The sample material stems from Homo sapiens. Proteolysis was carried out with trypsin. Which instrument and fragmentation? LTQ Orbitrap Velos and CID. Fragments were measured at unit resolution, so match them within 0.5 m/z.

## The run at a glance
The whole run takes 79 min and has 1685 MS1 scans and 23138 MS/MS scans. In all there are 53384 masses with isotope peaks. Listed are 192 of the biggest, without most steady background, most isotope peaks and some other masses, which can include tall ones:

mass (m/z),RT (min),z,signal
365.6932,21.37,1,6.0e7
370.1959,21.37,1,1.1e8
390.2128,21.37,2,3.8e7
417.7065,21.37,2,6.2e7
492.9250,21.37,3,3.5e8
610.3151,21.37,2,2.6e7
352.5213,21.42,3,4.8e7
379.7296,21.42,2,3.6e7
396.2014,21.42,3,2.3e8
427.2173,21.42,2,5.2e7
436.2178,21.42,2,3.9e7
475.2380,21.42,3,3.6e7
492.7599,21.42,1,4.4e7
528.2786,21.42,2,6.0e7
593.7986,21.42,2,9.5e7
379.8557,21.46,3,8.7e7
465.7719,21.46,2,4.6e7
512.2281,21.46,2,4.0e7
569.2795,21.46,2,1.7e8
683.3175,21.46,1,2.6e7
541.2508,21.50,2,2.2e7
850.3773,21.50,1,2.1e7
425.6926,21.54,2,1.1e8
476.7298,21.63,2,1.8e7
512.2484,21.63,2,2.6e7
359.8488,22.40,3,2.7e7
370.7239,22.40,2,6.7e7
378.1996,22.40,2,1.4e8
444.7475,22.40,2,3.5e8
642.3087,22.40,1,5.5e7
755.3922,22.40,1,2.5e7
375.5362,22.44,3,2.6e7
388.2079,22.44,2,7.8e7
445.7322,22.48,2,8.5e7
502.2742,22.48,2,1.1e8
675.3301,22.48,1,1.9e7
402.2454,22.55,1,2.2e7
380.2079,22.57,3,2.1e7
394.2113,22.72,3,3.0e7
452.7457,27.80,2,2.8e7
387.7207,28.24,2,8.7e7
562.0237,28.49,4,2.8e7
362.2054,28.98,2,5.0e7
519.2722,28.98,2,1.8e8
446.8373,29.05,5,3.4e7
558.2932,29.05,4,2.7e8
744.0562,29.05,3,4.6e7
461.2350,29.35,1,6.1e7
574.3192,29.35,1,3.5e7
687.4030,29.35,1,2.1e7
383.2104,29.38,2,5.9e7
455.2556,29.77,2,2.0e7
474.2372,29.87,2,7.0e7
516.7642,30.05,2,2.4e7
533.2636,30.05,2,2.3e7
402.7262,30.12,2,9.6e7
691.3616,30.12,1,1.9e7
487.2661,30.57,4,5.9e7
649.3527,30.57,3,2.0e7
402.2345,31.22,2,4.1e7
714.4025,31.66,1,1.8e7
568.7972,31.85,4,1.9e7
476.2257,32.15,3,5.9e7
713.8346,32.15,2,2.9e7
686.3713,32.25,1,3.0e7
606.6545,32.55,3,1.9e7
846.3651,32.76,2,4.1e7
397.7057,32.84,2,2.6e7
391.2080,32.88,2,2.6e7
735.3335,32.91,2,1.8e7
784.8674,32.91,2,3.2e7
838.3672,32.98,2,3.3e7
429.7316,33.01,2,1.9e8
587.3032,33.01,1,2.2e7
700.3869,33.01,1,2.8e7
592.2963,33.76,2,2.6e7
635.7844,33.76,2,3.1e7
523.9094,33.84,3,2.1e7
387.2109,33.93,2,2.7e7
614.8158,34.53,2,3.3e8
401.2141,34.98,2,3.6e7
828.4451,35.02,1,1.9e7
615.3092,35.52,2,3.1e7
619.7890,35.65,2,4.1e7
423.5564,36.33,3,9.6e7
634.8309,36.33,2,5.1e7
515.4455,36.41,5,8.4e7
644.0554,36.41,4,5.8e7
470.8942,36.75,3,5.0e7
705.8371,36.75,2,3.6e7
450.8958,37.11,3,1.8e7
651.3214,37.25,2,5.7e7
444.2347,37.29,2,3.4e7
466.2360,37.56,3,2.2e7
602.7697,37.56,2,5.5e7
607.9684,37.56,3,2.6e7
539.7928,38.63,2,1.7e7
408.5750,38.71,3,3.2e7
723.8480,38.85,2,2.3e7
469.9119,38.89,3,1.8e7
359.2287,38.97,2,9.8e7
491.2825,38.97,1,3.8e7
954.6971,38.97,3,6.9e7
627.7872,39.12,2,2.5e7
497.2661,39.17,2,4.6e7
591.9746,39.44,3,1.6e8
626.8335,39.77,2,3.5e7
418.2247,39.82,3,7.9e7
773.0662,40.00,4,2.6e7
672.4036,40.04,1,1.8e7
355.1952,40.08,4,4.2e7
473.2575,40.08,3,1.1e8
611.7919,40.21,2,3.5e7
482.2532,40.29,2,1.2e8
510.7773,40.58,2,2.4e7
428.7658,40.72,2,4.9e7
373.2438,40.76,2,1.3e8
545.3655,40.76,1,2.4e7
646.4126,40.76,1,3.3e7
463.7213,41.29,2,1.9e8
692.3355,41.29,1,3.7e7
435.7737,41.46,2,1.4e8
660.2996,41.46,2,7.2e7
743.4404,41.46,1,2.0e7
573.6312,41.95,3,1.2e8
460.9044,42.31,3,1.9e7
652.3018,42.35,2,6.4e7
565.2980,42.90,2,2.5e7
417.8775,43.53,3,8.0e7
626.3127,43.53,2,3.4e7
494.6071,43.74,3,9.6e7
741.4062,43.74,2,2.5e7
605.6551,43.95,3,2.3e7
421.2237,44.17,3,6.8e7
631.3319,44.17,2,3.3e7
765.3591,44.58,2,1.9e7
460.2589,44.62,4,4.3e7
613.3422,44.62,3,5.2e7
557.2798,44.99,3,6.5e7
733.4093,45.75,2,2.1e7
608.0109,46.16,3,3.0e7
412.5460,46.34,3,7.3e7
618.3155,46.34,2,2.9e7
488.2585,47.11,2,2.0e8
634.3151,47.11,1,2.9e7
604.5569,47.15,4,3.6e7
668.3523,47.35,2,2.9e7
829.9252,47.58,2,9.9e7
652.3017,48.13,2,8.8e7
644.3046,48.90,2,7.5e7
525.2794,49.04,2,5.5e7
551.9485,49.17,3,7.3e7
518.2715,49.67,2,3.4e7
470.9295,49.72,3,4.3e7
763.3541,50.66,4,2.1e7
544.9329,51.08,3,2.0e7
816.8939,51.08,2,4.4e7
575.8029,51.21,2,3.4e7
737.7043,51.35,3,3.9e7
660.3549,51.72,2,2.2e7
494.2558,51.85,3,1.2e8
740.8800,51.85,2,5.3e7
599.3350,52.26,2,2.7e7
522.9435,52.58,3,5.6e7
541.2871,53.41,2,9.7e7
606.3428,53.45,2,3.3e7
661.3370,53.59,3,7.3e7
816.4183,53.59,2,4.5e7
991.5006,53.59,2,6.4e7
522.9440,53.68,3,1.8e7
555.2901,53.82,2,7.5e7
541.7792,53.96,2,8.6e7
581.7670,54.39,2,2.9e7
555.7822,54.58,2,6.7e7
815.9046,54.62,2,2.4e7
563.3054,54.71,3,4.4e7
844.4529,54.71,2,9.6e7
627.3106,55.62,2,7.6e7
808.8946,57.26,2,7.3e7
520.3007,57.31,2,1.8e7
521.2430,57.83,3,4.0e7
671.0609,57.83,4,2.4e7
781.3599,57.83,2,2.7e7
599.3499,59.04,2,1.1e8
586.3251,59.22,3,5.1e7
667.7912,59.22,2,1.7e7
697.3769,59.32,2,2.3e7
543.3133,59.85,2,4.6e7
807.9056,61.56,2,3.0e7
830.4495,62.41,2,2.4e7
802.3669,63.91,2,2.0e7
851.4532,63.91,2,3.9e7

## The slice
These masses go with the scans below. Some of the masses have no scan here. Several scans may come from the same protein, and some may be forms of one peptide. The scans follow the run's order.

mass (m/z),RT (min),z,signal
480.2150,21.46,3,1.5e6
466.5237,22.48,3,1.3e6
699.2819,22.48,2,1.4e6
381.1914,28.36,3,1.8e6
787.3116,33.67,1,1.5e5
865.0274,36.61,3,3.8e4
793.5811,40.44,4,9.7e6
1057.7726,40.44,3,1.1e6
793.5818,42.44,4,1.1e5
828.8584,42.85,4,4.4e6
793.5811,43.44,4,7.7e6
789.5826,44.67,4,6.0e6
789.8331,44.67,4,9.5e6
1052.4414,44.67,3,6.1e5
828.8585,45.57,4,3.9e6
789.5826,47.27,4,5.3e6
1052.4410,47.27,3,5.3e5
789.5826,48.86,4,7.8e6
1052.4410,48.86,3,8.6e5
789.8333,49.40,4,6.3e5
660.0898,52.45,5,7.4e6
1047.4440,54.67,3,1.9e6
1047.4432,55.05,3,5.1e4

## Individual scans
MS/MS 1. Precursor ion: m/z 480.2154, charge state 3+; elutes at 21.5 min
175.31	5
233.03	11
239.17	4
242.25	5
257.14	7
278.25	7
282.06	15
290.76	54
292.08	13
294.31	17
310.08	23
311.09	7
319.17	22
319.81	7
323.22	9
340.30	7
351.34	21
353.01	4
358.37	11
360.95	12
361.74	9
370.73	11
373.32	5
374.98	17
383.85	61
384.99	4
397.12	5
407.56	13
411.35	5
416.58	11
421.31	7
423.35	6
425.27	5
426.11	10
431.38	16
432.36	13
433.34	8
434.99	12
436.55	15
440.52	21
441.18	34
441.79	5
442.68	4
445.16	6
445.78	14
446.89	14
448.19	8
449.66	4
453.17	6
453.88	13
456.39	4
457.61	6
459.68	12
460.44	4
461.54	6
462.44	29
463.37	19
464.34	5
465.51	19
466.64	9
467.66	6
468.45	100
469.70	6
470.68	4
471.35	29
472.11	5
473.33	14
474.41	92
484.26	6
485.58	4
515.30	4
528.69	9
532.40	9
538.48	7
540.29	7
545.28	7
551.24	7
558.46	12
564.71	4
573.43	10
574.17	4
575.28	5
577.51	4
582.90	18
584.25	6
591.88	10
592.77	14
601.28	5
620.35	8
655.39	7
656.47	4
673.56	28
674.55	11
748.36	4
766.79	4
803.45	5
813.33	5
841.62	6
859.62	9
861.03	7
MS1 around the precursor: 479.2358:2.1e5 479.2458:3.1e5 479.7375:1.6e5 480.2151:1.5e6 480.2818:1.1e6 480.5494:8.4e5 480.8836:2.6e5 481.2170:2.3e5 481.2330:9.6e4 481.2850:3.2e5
Peak labels: y3+ +THT at 358.37 | y4+ +L at 471.35 | y5+ +S at 558.46 | y6+ +D at 673.56 | y8+ +GE at 859.62 | b3+ +RGH at 351.34 | b4+ +N at 465.51 | b5++ +D at 290.76 | b6++ +G at 319.17 | b7++ +E at 383.85 | b11++ at 591.88 | b7-H2O++ at 374.98 | precursor-H2O+++ at 474.41 | y6+ isotope at 674.55
Likeliest peptide: RGHNDGEDSLTHT (99%)
Source protein: Myeloid leukemia factor 1 (MLF1, P58340)

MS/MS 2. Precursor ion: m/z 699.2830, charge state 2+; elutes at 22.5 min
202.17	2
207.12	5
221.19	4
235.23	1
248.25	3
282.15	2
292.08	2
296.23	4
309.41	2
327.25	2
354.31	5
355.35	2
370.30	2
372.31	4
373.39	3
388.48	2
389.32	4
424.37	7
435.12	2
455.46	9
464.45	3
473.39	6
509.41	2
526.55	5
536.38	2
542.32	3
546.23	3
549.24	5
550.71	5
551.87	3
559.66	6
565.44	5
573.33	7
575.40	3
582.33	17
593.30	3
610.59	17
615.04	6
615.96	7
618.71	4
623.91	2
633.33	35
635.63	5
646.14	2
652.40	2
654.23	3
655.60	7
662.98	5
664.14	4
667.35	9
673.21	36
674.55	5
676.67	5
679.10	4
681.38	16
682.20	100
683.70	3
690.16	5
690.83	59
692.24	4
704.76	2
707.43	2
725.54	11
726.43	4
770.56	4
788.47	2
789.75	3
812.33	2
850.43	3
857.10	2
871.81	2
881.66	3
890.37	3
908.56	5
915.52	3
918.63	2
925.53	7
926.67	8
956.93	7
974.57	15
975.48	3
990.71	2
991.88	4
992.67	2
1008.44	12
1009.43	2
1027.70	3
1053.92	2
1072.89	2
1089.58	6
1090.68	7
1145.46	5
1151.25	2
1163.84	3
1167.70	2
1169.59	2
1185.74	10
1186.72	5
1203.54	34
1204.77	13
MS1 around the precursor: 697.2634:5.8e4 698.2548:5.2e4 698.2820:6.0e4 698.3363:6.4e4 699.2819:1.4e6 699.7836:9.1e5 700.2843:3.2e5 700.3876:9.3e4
Peak labels: y2+ +TD at 235.23 | y3+ +H at 372.31 | y4+ +T at 473.39 | y6+ +SL at 673.21 | y7+ +D at 788.47 | y9+ +GE at 974.57 | y10+ +D at 1089.58 | y11+ +N at 1203.54 | b4+ at 424.37 | b6+ +GE at 610.59 | b7+ +D at 725.54 | b9+ +SL at 925.53 | y4-H2O+ at 455.46 | y7-H2O+ at 770.56 | y11-H2O+ at 1185.74 | b9-NH3+ at 908.56 | b10-H2O+ at 1008.44 | a6+ or b11++ at 582.33 | b7+ isotope at 726.43 | y9+ isotope at 975.48
Likeliest peptide: GHNDGEDSLTHTD (99%)
Source protein: Myeloid leukemia factor 1 (MLF1, P58340)

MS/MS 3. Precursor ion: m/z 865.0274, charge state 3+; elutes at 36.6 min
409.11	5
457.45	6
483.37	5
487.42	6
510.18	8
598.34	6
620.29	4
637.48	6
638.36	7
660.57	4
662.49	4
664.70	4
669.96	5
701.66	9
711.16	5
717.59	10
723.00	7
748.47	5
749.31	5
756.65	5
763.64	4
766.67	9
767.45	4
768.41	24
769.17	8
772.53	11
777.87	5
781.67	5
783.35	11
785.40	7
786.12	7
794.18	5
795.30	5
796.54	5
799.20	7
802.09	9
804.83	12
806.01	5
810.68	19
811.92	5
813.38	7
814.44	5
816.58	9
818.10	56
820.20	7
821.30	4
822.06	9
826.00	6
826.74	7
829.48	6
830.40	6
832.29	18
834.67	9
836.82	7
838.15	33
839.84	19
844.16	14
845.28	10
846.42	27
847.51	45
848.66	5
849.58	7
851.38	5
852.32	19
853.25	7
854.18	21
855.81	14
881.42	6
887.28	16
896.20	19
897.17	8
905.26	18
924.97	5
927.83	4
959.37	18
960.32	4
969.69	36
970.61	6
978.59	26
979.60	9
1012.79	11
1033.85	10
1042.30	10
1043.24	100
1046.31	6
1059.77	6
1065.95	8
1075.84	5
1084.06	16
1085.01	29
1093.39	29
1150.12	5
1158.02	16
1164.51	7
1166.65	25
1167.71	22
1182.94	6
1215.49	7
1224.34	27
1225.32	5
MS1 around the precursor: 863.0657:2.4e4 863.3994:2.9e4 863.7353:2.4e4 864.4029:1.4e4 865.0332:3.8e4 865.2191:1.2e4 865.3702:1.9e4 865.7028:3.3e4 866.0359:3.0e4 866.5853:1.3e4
Peak labels: y3+ +M[Oxidation]DQ at 409.11 | y4+ +T at 510.18 | y5+ +Q at 638.36 | y6+ +F at 785.40 | y8+ +SS at 959.37 | b8+ at 881.42 | b15++ at 818.10 | b18++ +SSF at 978.59 | b20++ +QT at 1093.39 | b21++ +M[Oxidation] at 1166.65 | b22++ +D at 1224.34 | b22+++ at 816.58 | b18-H2O++ at 969.69 | b20-H2O++ at 1084.06 | b17++ or y16-H2O++ at 905.26 | y8+ isotope at 960.32
Likeliest peptide: RGHNDGEDSLTHTDVSSFQTM[Oxidation]DQ (99%)
Source protein: Myeloid leukemia factor 1 (MLF1, P58340)

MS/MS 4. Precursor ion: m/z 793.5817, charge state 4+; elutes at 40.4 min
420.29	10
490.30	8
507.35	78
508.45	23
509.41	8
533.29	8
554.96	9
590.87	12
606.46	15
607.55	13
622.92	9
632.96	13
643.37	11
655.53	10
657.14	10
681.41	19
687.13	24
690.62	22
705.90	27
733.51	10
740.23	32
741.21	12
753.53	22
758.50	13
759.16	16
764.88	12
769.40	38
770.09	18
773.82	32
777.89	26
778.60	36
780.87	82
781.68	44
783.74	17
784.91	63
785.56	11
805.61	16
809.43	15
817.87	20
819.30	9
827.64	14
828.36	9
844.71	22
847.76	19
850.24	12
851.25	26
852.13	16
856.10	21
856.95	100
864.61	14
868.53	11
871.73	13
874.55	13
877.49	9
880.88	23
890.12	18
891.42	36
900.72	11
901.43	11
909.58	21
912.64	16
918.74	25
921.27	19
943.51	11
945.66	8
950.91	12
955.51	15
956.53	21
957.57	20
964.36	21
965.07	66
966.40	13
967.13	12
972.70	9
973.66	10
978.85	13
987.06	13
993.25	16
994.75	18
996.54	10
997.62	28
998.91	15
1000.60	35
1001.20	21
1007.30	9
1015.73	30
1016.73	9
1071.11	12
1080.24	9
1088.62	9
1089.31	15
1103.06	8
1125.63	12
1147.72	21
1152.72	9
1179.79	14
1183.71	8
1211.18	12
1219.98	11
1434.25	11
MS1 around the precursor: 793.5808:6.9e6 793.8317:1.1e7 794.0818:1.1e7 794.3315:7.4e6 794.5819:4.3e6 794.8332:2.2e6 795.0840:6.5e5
Peak labels: y3+ +NMR at 420.29 | y4+ +S at 507.35 | y5+ +V at 606.46 | y6+ +M[Oxidation] at 753.53 | y8+ +DQ at 996.54 | b12++ at 632.96 | b14++ +DV at 740.23 | b17++ +SSF at 900.72 | b18++ +Q at 964.36 | b20++ +TM[Oxidation] at 1088.62 | y16-H2O++ at 945.66 | b17-H2O++ at 891.42 | y4+ isotope at 508.45
Likeliest peptide: GHNDGEDSLTHTDVSSFQTM[Oxidation]DQM[Oxidation]VSNMR (98%)
Source protein: Myeloid leukemia factor 1 (MLF1, P58340)

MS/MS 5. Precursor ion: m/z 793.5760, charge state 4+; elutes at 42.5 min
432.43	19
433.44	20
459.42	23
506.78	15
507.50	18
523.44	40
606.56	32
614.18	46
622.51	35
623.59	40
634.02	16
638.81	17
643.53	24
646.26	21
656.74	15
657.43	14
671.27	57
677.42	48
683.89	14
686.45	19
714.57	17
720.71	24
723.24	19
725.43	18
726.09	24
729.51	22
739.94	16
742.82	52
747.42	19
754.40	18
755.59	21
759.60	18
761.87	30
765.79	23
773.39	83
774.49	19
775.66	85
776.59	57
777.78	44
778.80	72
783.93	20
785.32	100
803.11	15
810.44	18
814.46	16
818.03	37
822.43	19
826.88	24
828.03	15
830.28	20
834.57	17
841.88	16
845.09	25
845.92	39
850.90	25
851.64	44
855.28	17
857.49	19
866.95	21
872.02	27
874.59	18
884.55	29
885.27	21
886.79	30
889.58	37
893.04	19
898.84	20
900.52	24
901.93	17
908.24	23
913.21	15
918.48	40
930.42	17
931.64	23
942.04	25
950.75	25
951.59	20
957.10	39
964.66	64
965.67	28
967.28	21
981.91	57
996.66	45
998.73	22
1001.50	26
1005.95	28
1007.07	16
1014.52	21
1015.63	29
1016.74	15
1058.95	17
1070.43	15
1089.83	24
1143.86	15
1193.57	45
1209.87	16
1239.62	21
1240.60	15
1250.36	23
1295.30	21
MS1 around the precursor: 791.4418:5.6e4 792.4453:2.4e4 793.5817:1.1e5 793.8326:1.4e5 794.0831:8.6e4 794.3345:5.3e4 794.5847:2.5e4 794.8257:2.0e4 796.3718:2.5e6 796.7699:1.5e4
Same precursor as scan 4, but 2 min later. A modification may sit on another residue here, which would move the fragments between the two sites. Recurring here: scan 4's b14++, b17++, b18++ and y8+.
Peak labels: y4+ at 523.44 | y5+ +V at 622.51 | y8+ +DQM at 996.66 | b7+ at 725.43 | b14++ at 739.94 | b17++ +SSF at 900.52 | b18++ +Q at 964.66 | b19+++ +T at 677.42
Likeliest peptide: GHNDGEDSLTHTDVSSFQTM[Oxidation]DQMVSNM[Oxidation]R (50%); else GHNDGEDSLTHTDVSSFQTM[Oxidation]DQM[Oxidation]VSNMR (25%); else GHNDGEDSLTHTDVSSFQTMDQM[Oxidation]VSNM[Oxidation]R (10%)
The site of the modification is ambiguous.
Source protein: Myeloid leukemia factor 1 (MLF1, P58340)

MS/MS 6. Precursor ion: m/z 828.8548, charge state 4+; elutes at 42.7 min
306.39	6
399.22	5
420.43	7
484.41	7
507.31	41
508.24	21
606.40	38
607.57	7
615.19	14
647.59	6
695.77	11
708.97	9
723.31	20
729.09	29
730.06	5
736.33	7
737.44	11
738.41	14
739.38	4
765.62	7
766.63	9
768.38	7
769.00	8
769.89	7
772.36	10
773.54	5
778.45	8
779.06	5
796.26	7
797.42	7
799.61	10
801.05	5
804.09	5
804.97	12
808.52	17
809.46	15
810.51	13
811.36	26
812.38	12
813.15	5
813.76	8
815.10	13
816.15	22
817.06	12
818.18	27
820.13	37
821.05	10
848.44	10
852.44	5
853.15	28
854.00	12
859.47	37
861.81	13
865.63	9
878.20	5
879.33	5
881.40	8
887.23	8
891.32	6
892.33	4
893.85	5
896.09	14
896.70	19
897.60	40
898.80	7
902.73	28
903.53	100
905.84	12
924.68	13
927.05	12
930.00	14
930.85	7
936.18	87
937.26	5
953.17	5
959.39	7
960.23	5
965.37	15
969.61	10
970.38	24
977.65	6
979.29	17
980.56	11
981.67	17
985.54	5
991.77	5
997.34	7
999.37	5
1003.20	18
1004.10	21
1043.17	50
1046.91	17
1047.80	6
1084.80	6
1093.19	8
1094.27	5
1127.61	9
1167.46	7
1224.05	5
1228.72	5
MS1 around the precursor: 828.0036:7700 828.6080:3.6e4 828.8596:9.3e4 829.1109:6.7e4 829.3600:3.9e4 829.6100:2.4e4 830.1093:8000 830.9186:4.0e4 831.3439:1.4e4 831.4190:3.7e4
Peak labels: y4+ at 507.31 | y5+ +V at 606.40 | y6+ +M at 737.44 | y7+ +Q at 865.63 | y8+ +D at 980.56 | y9+ +M[Oxidation] at 1127.61 | y21+++ at 811.36 | b8+ at 881.40 | b14++ at 768.38 | b15++ +V at 818.18 | b16++ +S at 861.81 | b20++ at 1093.19 | b22++ +M[Oxidation]D at 1224.05 | b23+++ +Q at 859.47 | b25+++ +MV at 936.18 | y7-NH3+ at 848.44 | b17-H2O++ at 896.09 | b18-H2O++ at 969.61 | y5+ isotope at 607.57
Likeliest peptide: RGHNDGEDSLTHTDVSSFQTM[Oxidation]DQMVSNMR selected as M+1 (25%); else RGHN[Deamidated]DGEDSLTHTDVSSFQTM[Oxidation]DQMVSNMR (15%); else RGHNDGEDSLTHTDVSSFQ[Deamidated]TM[Oxidation]DQMVSNMR (10%)
Source protein: Myeloid leukemia factor 1 (MLF1, P58340), if the peptide is right

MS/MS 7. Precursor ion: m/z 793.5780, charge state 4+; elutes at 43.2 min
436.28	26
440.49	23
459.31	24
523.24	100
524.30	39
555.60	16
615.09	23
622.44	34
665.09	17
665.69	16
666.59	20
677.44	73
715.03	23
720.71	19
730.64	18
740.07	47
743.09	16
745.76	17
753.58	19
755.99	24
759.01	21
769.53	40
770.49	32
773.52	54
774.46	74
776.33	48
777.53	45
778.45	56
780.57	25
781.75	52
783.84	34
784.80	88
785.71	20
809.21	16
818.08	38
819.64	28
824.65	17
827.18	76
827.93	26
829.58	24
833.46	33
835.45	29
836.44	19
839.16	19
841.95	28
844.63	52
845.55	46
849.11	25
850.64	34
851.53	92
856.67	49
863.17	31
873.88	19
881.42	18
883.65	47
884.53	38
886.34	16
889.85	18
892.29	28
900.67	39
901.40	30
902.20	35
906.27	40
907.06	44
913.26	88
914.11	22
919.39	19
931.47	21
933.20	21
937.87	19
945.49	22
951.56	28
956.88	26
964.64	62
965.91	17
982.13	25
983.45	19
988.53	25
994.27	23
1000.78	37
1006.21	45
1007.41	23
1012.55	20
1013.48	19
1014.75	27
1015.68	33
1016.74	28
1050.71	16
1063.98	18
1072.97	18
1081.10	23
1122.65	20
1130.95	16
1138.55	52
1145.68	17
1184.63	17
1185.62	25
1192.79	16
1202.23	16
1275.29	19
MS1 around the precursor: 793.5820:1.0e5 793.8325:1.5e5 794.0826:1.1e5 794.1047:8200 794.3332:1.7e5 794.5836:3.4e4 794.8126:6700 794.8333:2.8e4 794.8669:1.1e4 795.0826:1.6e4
The same precursor as scan 4, but 3 min later. A modification may sit on another residue here, which would move the fragments between the two sites. The peaks in common include that scan's b14++, b17++ and b18++.
Peak labels: y3+ +NM[Oxidation]R at 436.28 | y4+ +S at 523.24 | y5+ +V at 622.44 | y6+ +M[Oxidation] at 769.53 | y8+ +DQ at 1012.55 | b14++ at 740.07 | b16++ +SS at 827.18 | b17++ +F at 900.67 | b18++ +Q at 964.64 | b22++ at 1202.23 | y4+ isotope at 524.30
Likeliest peptide: GHNDGEDSLTHTDVSSFQTMDQM[Oxidation]VSNM[Oxidation]R (60%); else GHNDGEDSLTHTDVSSFQTM[Oxidation]DQMVSNM[Oxidation]R (25%)
The site of the modification is ambiguous.
Source protein: Myeloid leukemia factor 1 (MLF1, P58340)

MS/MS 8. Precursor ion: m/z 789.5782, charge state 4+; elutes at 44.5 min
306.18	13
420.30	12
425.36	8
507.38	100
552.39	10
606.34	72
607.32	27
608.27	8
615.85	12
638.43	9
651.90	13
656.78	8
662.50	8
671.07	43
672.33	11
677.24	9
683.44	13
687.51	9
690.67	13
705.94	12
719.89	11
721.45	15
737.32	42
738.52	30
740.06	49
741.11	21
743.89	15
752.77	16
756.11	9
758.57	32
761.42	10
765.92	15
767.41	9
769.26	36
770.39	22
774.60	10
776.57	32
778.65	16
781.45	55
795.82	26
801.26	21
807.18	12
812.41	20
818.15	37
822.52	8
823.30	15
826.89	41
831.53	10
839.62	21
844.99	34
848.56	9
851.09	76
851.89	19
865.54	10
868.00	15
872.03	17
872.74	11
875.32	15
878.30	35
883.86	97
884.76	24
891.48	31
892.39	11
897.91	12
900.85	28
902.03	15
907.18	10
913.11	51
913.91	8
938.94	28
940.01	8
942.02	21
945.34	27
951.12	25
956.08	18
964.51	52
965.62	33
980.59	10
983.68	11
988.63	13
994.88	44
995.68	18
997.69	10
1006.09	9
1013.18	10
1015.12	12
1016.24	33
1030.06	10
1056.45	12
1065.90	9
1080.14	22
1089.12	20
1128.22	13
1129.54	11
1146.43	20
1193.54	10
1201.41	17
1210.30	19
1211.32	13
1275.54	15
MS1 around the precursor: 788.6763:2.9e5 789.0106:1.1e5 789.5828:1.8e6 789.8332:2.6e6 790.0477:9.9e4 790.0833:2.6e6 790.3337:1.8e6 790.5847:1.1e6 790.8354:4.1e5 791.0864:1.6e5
Against scan 4, the neutral mass is about 16.01 Da lighter. The peaks in common include that scan's b14++, b18++, y3+, y4+ and y5+. Shifted by that mass: that scan's y6+ to 737.32, y8+ to 980.59.
Peak labels: y2+ +MR at 306.18 | y3+ +N at 420.30 | y4+ +S at 507.38 | y5+ +V at 606.34 | y6+ +M at 737.32 | y7+ +Q at 865.54 | y8+ +D at 980.59 | y14++ at 839.62 | b8+ at 812.41 | b14++ at 740.06 | b16++ +SS at 826.89 | b18++ +FQ at 964.51 | b19++ +T at 1015.12 | b22++ +M[Oxidation]DQ at 1210.30 | b23++ +M at 1275.54 | b23+++ at 851.09 | b24+++ +V at 883.86 | b25+++ +S at 913.11 | b27+++ +NM at 994.88 | b17-H2O++ at 891.48 | b11-NH3+ or b21++ at 1146.43 | y5+ isotope at 607.32
Likeliest peptide: GHNDGEDSLTHTDVSSFQTM[Oxidation]DQMVSNMR (98%)
Source protein: Myeloid leukemia factor 1 (MLF1, P58340)

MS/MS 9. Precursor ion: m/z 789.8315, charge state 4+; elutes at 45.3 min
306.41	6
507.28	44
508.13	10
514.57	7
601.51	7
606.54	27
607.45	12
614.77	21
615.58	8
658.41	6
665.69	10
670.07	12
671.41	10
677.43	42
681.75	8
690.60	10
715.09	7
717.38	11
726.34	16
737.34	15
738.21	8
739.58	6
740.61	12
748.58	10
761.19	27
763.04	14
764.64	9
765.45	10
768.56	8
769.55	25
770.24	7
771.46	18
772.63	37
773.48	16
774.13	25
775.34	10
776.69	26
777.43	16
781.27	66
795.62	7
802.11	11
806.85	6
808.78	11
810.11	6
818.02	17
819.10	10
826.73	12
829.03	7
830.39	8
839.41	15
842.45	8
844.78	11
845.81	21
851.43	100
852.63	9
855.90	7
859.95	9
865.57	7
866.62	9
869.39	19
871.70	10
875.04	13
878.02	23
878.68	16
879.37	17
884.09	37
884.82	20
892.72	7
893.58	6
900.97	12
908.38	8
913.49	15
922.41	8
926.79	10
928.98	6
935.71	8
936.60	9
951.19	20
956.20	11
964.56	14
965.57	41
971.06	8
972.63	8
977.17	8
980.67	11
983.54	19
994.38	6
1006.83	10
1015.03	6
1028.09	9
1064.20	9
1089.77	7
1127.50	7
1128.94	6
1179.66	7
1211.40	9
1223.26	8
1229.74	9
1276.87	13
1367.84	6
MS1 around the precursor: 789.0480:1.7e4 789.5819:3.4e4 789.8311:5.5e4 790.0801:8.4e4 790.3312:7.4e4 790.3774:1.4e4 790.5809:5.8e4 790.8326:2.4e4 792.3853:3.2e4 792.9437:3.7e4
Peak labels: y4+ at 507.28 | y6+ +MV at 737.34 | y7+ +Q at 865.57 | y9+ +M[Oxidation]D at 1127.50 | y10++ +T at 614.77 | y14++ at 839.41 | b13++ at 690.60 | b16++ +VSS at 826.73 | b18++ +FQ at 964.56 | b19++ +T at 1015.03 | b19+++ at 677.43 | b24+++ at 884.09 | y14-H2O++ at 830.39 | b9-NH3+ at 908.38 | b16-H2O++ at 818.02 | y4+ isotope at 508.13 | y6+ isotope at 738.21
Likeliest peptide: GHNDGEDSLTHTDVSSFQTM[Oxidation]DQMVSNMR selected as M+1 (50%); else GHN[Deamidated]DGEDSLTHTDVSSFQTM[Oxidation]DQMVSNMR (35%)
Deamidation and a 13C precursor both add about 1 Da.
Source protein: Myeloid leukemia factor 1 (MLF1, P58340)

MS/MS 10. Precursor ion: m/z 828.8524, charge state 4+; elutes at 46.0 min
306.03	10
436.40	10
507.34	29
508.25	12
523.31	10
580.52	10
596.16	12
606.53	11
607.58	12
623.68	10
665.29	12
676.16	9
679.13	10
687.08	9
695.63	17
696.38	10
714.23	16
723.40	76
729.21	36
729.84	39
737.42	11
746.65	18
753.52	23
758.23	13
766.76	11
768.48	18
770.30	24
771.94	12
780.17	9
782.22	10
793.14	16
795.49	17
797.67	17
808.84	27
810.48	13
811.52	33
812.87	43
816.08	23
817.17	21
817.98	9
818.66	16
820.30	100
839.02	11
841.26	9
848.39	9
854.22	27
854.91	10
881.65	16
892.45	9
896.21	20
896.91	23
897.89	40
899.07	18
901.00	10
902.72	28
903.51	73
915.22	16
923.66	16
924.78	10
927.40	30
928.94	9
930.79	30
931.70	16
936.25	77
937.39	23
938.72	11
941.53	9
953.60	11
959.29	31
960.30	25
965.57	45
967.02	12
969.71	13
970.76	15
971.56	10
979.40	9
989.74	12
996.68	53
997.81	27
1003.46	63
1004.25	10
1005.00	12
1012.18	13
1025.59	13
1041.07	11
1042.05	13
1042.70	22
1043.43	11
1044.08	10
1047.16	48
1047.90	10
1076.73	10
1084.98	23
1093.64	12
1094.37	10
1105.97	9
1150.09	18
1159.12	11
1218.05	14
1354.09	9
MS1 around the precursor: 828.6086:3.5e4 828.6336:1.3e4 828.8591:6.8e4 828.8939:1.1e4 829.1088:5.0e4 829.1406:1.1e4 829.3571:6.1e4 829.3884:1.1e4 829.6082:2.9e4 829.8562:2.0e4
Peak labels: y4+ at 507.34 | y5+ +V at 606.53 | y6+ +M[Oxidation] at 753.52 | y8+ +DQ at 996.68 | b5+ at 580.52 | b14++ at 768.48 | b19++ at 1043.43 | b20++ +T at 1093.64 | b21++ +M at 1159.12 | b24+++ +DQM[Oxidation] at 903.51 | b25+++ +V at 936.25 | b26+++ +S at 965.57 | b27+++ +N at 1003.46 | b28+++ +M at 1047.16 | y21+++ or b22+++ at 811.52 | y7+ or b8+ at 881.65 | y4+ isotope at 508.25
Likeliest peptide: RGHNDGEDSLTHTDVSSFQ[Deamidated]TMDQM[Oxidation]VSNMR (45%); else RGHN[Deamidated]DGEDSLTHTDVSSFQTMDQM[Oxidation]VSNMR (20%); else RGHNDGEDSLTHTDVSSFQTMDQM[Oxidation]VSNMR selected as M+1 (10%)
Source protein: Myeloid leukemia factor 1 (MLF1, P58340), if the peptide is right

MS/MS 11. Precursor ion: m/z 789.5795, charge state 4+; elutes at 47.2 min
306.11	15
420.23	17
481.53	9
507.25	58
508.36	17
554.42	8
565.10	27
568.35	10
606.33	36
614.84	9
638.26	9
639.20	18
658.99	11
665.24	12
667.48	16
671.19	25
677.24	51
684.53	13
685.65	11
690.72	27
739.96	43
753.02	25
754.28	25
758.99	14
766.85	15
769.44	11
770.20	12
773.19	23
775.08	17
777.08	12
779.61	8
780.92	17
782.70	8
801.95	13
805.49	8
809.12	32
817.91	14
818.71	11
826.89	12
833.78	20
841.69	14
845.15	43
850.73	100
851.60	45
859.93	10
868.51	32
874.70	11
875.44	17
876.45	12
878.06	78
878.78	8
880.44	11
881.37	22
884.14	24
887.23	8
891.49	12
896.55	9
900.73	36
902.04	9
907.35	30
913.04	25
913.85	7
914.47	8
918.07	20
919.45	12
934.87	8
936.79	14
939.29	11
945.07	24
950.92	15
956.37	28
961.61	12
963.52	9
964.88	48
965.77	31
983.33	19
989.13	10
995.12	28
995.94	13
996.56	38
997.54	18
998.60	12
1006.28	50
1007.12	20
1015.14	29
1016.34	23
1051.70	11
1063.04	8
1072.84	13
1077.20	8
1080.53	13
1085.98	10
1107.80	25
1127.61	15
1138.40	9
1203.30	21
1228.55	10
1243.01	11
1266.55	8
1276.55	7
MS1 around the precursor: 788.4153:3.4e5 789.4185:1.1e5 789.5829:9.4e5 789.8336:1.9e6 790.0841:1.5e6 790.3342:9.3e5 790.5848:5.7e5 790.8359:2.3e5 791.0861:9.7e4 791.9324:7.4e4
Same precursor as scan 8, but 3 min later. A modification may sit on another residue here, which would move the fragments between the two sites. Shared peaks include that scan's b16++, b18++, b19++, b23+++, y2+, y3+, y4+ and y5+.
Peak labels: y2+ +MR at 306.11 | y3+ +N at 420.23 | y4+ +S at 507.25 | y5+ +V at 606.33 | y7+ +QM[Oxidation] at 881.37 | y8+ +D at 996.56 | y9+ +M at 1127.61 | y10+ +T at 1228.55 | b14++ at 739.96 | b16++ +SS at 826.89 | b17++ +F at 900.73 | b18++ +Q at 964.88 | b19++ +T at 1015.14 | b19+++ at 677.24 | b20++ +M at 1080.53 | b23+++ +DQM[Oxidation] at 850.73 | y4+ isotope at 508.36 | y8+ isotope at 997.54
Likeliest peptide: GHNDGEDSLTHTDVSSFQTMDQM[Oxidation]VSNMR (99%)
Source protein: Myeloid leukemia factor 1 (MLF1, P58340)

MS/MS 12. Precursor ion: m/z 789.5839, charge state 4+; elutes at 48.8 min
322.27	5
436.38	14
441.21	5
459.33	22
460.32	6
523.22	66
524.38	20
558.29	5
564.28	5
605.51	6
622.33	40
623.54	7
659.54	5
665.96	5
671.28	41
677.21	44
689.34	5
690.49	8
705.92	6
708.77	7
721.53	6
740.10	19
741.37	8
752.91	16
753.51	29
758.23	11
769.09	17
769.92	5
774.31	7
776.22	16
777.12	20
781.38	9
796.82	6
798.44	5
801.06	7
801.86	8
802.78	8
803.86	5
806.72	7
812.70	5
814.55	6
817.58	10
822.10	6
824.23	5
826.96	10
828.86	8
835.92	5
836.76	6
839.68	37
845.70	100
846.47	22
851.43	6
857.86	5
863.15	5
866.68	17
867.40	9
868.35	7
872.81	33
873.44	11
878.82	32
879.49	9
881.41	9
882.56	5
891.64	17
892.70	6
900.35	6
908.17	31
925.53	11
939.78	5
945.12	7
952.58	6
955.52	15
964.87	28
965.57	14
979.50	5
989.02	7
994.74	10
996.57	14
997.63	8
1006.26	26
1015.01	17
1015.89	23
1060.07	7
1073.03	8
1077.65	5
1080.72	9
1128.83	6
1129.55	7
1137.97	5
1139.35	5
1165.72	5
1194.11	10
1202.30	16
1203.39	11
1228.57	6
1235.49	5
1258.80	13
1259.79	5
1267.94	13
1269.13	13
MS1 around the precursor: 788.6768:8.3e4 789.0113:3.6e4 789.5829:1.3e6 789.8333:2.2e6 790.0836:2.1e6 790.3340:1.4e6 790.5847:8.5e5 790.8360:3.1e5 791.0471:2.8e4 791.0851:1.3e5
The same precursor as scan 11, but 2 min later. A modification may sit on another residue here, which would move the fragments between the two sites. Shared peaks include scan 11's b17++, b18++, b19++, b19+++, b20++, y7+, y8+ and y10+.
Peak labels: y2+ +M[Oxidation]R at 322.27 | y3+ +N at 436.38 | y4+ +S at 523.22 | y5+ +V at 622.33 | y6+ +M at 753.51 | y7+ +Q at 881.41 | y8+ +D at 996.57 | y10+ +TM at 1228.57 | y14++ at 839.68 | b9+ at 925.53 | b14++ at 740.10 | b16++ +SS at 826.96 | b17++ +F at 900.35 | b18++ +Q at 964.87 | b19++ +T at 1015.01 | b19+++ at 677.21 | b20++ +M at 1080.72 | b21++ +D at 1137.97 | b22++ +Q at 1202.30 | b23++ +M at 1267.94 | b23+++ at 845.70 | b24+++ +V at 878.82 | b27+++ +SNM[Oxidation] at 994.74 | b18-H2O++ at 955.52 | y4+ isotope at 524.38 | y7+ isotope at 882.56 | y8+ isotope at 997.63
Likeliest peptide: GHNDGEDSLTHTDVSSFQTMDQMVSNM[Oxidation]R (99%)
Source protein: Myeloid leukemia factor 1 (MLF1, P58340)

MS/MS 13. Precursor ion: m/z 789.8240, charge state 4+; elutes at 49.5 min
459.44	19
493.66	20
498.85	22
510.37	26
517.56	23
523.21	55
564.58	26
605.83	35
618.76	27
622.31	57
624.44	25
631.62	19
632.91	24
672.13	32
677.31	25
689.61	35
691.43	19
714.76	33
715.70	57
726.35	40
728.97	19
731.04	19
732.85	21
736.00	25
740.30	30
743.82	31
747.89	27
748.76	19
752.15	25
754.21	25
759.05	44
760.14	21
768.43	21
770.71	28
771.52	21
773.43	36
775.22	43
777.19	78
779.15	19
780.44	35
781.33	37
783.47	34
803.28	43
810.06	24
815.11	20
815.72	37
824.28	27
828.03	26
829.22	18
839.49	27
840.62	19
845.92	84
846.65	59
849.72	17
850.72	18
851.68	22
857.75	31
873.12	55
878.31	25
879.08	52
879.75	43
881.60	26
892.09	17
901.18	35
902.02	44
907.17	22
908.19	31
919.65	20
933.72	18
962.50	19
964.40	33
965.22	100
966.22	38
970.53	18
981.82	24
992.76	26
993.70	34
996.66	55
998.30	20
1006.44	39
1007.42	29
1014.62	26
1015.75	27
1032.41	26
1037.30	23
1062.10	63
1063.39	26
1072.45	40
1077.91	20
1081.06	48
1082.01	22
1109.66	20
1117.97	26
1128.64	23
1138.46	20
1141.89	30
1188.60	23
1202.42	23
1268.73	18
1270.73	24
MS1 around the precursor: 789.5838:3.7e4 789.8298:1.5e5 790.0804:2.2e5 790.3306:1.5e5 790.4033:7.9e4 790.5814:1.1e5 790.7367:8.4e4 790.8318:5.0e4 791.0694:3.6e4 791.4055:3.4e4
Against scan 12, the neutral mass is about 0.96 Da heavier. Shared peaks include that scan's b21++, b23+++, b24+++, y4+, y5+, y7+, y8+ and y14++.
Peak labels: y4+ at 523.21 | y5+ +V at 622.31 | y7+ +QM at 881.60 | y8+ +D at 996.66 | y14++ at 839.49 | b7+ at 726.35 | b14++ at 740.30 | b17++ +SSF at 901.18 | b18++ +Q at 965.22 | b19++ +T at 1015.75 | b20++ +M at 1081.06 | b21++ +D at 1138.46 | b23+++ +QM at 845.92 | b24+++ +V at 879.08
Likeliest peptide: GHN[Deamidated]DGEDSLTHTDVSSFQTMDQMVSNM[Oxidation]R (80%)
Source protein: Myeloid leukemia factor 1 (MLF1, P58340), if the peptide is right

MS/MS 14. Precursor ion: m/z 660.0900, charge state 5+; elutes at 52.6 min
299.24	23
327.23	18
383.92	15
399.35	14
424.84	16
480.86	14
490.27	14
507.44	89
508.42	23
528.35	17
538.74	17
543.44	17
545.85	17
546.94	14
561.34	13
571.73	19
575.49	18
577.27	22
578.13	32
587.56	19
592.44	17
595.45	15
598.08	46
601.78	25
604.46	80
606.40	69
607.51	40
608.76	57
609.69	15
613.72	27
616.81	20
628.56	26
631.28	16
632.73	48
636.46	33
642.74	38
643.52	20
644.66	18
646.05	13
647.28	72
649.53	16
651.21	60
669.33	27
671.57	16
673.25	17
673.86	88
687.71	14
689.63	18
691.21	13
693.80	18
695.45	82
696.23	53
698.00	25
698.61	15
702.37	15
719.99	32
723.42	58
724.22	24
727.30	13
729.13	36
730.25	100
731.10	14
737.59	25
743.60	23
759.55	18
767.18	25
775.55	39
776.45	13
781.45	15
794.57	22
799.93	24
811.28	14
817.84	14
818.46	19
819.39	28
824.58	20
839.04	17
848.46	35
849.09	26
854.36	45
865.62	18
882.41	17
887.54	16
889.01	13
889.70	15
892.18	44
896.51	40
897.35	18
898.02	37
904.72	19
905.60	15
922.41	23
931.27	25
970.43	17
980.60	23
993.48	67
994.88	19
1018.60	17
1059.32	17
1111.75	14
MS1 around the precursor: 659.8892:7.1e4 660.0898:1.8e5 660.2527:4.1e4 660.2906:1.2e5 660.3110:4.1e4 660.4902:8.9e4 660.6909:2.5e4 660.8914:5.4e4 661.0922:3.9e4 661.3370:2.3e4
Peak labels: y4+ at 507.44 | y5+ +V at 606.40 | b15++ at 817.84 | b19+++ at 695.45 | b20+++ +T at 729.13 | y4+ isotope at 508.42
Likeliest peptide: RGHNDGEDSLTHTDVSSFQTMDQMVSNMR selected as M+1 (40%); else RGHN[Deamidated]DGEDSLTHTDVSSFQTMDQMVSNMR (40%)
Deamidation and a 13C precursor both add about 1 Da.
Source protein: Myeloid leukemia factor 1 (MLF1, P58340), if the peptide is right

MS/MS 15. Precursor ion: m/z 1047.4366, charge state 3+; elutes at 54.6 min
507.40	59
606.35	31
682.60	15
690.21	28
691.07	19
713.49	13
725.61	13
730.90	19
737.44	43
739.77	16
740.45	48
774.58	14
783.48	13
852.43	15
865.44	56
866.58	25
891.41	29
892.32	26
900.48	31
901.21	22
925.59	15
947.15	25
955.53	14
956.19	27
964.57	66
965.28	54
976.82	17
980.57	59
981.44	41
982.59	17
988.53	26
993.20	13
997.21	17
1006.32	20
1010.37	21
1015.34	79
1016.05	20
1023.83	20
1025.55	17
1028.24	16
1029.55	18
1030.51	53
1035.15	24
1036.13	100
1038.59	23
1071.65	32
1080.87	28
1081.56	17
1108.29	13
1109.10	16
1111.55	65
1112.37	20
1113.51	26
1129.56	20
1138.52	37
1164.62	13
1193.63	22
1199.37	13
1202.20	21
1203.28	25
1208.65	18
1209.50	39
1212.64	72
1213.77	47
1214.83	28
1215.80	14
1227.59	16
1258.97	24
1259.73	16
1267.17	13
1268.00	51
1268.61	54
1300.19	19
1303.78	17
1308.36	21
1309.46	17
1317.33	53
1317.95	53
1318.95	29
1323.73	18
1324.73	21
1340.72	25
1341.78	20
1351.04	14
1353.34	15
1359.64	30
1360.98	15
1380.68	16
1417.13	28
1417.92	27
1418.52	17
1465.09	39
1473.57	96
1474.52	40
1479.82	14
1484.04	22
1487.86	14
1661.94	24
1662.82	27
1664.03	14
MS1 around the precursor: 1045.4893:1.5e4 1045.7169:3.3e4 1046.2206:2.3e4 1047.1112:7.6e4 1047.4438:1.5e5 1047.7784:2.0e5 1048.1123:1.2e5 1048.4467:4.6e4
Compared with scan 8, this peptide measures about 15.00 Da lighter. Recurring here: that scan's b19++, y4+, y5+, y6+, y7+ and y8+. Moved by the same mass, divided by the ion's charge: that scan's b23++ to 1268.00.
Peak labels: y4+ at 507.40 | y5+ +V at 606.35 | y6+ +M at 737.44 | y7+ +Q at 865.44 | y8+ +D at 980.57 | y9+ +M at 1111.55 | y10+ +T at 1212.64 | y14+ at 1662.82 | y21++ at 1208.65 | y26++ at 1473.57 | b9+ at 925.59 | b15++ at 783.48 | b17++ +SF at 900.48 | b18++ +Q[Deamidated] at 965.28 | b19++ +T at 1015.34 | b21++ +MD at 1138.52 | b23++ +QM at 1268.00 | b24++ +V at 1317.95 | b14-H2O++ at 730.90 | b15-H2O++ at 774.58 | b18-H2O++ at 956.19 | b21-H2O++ at 1129.56 | y7+ isotope at 866.58 | y8+ isotope at 981.44 | y9+ isotope at 1112.37 | y10+ isotope at 1213.77
Likeliest peptide: GHNDGEDSLTHTDVSSFQ[Deamidated]TMDQMVSNMR (75%); else GHN[Deamidated]DGEDSLTHTDVSSFQTMDQMVSNMR (5%)
The site of the modification is ambiguous.
Source protein: Myeloid leukemia factor 1 (MLF1, P58340), if the peptide is right

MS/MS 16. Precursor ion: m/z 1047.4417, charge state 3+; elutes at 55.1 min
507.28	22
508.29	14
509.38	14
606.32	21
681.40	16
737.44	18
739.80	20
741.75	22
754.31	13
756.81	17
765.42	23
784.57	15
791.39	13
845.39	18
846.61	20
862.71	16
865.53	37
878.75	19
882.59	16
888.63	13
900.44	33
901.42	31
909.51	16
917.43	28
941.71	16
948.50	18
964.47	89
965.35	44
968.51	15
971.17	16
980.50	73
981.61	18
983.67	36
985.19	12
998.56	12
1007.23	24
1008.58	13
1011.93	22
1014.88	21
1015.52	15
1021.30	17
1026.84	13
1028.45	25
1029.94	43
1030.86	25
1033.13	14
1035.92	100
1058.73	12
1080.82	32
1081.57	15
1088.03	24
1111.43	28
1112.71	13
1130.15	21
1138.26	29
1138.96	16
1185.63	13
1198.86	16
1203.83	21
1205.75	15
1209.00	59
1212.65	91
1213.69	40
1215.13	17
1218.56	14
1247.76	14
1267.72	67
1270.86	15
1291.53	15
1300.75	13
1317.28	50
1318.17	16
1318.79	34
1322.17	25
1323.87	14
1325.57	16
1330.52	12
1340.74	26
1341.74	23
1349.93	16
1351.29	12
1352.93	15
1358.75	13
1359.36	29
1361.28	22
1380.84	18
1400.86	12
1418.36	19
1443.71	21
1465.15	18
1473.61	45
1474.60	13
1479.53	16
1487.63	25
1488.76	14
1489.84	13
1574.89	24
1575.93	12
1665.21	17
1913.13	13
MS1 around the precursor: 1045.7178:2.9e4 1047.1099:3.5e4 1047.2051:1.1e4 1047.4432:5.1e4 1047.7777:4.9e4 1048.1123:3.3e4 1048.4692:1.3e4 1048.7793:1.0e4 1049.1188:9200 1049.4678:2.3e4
Peak labels: y4+ at 507.28 | y5+ +V at 606.32 | y6+ +M at 737.44 | y7+ +Q at 865.53 | y8+ +D at 980.50 | y9+ +M at 1111.43 | y10+ +T at 1212.65 | y11+ +Q at 1340.74 | y12+ +F at 1487.63 | y13+ +S at 1574.89 | y23++ at 1330.52 | y24++ +G at 1358.75 | y26++ +ND at 1473.61 | y27+++ +H at 1028.45 | b14++ at 739.80 | b17++ +SSF at 900.44 | b18++ +Q at 964.47 | b19++ +T at 1014.88 | b20++ +M at 1080.82 | b21++ +D at 1138.26 | b23++ +QM at 1267.72 | b24++ +V at 1317.28 | b10-H2O+ at 1008.58 | y8+ isotope at 981.61 | y10+ isotope at 1213.69 | y11+ isotope at 1341.74 | y12+ isotope at 1488.76 | y13+ isotope at 1575.93
Likeliest peptide: GHNDGEDSLTHTDVSSFQTMDQMVSNMR selected as M+1 (55%); else GHNDGEDSLTHTDVSSFQ[Deamidated]TMDQMVSNMR (30%)
Deamidation and a 13C precursor both add about 1 Da.
Source protein: Myeloid leukemia factor 1 (MLF1, P58340)

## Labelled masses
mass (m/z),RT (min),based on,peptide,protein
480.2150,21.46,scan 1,RGHNDGEDSLTHT,MLF1
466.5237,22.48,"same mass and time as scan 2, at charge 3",GHNDGEDSLTHTD,MLF1
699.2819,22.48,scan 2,GHNDGEDSLTHTD,MLF1
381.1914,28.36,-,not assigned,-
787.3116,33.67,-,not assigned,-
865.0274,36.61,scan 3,RGHNDGEDSLTHTDVSSFQTM[Oxidation]DQ,MLF1
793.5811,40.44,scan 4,GHNDGEDSLTHTDVSSFQTM[Oxidation]DQM[Oxidation]VSNMR,MLF1
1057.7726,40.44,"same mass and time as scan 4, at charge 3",GHNDGEDSLTHTDVSSFQTM[Oxidation]DQM[Oxidation]VSNMR,MLF1
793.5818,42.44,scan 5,GHNDGEDSLTHTDVSSFQTM[Oxidation]DQMVSNM[Oxidation]R (site uncertain),MLF1
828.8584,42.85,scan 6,RGHNDGEDSLTHTDVSSFQTM[Oxidation]DQMVSNMR selected as M+1 (only a guess),"MLF1, if the peptide is right"
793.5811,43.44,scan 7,GHNDGEDSLTHTDVSSFQTMDQM[Oxidation]VSNM[Oxidation]R (site uncertain),MLF1
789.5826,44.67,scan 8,GHNDGEDSLTHTDVSSFQTM[Oxidation]DQMVSNMR,MLF1
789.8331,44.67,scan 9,GHNDGEDSLTHTDVSSFQTM[Oxidation]DQMVSNMR selected as M+1 (uncertain),MLF1
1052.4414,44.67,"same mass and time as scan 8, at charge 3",GHNDGEDSLTHTDVSSFQTM[Oxidation]DQMVSNMR,MLF1
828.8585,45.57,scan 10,RGHNDGEDSLTHTDVSSFQ[Deamidated]TMDQM[Oxidation]VSNMR (only a guess),"MLF1, if the peptide is right"
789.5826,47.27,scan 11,GHNDGEDSLTHTDVSSFQTMDQM[Oxidation]VSNMR,MLF1
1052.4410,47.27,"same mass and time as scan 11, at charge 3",GHNDGEDSLTHTDVSSFQTMDQM[Oxidation]VSNMR,MLF1
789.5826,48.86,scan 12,GHNDGEDSLTHTDVSSFQTMDQMVSNM[Oxidation]R,MLF1
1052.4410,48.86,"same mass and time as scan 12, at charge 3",GHNDGEDSLTHTDVSSFQTMDQMVSNM[Oxidation]R,MLF1
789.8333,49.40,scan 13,GHN[Deamidated]DGEDSLTHTDVSSFQTMDQMVSNM[Oxidation]R (uncertain),"MLF1, if the peptide is right"
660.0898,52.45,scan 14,RGHNDGEDSLTHTDVSSFQTMDQMVSNMR selected as M+1 (only a guess),"MLF1, if the peptide is right"
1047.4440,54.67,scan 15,GHNDGEDSLTHTDVSSFQ[Deamidated]TMDQMVSNMR (uncertain),"MLF1, if the peptide is right"
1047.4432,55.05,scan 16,GHNDGEDSLTHTDVSSFQTMDQMVSNMR selected as M+1 (uncertain),MLF1

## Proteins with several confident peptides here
- Scans 1, 2, 3, 4, 5, 7, 8, 9, 11, 12 and 16: 4 peptides of Myeloid leukemia factor 1 (MLF1, P58340). These scans cover residues 55-83 of its 268 residues. Scans 6, 10, 13, 14 and 15 may belong here too.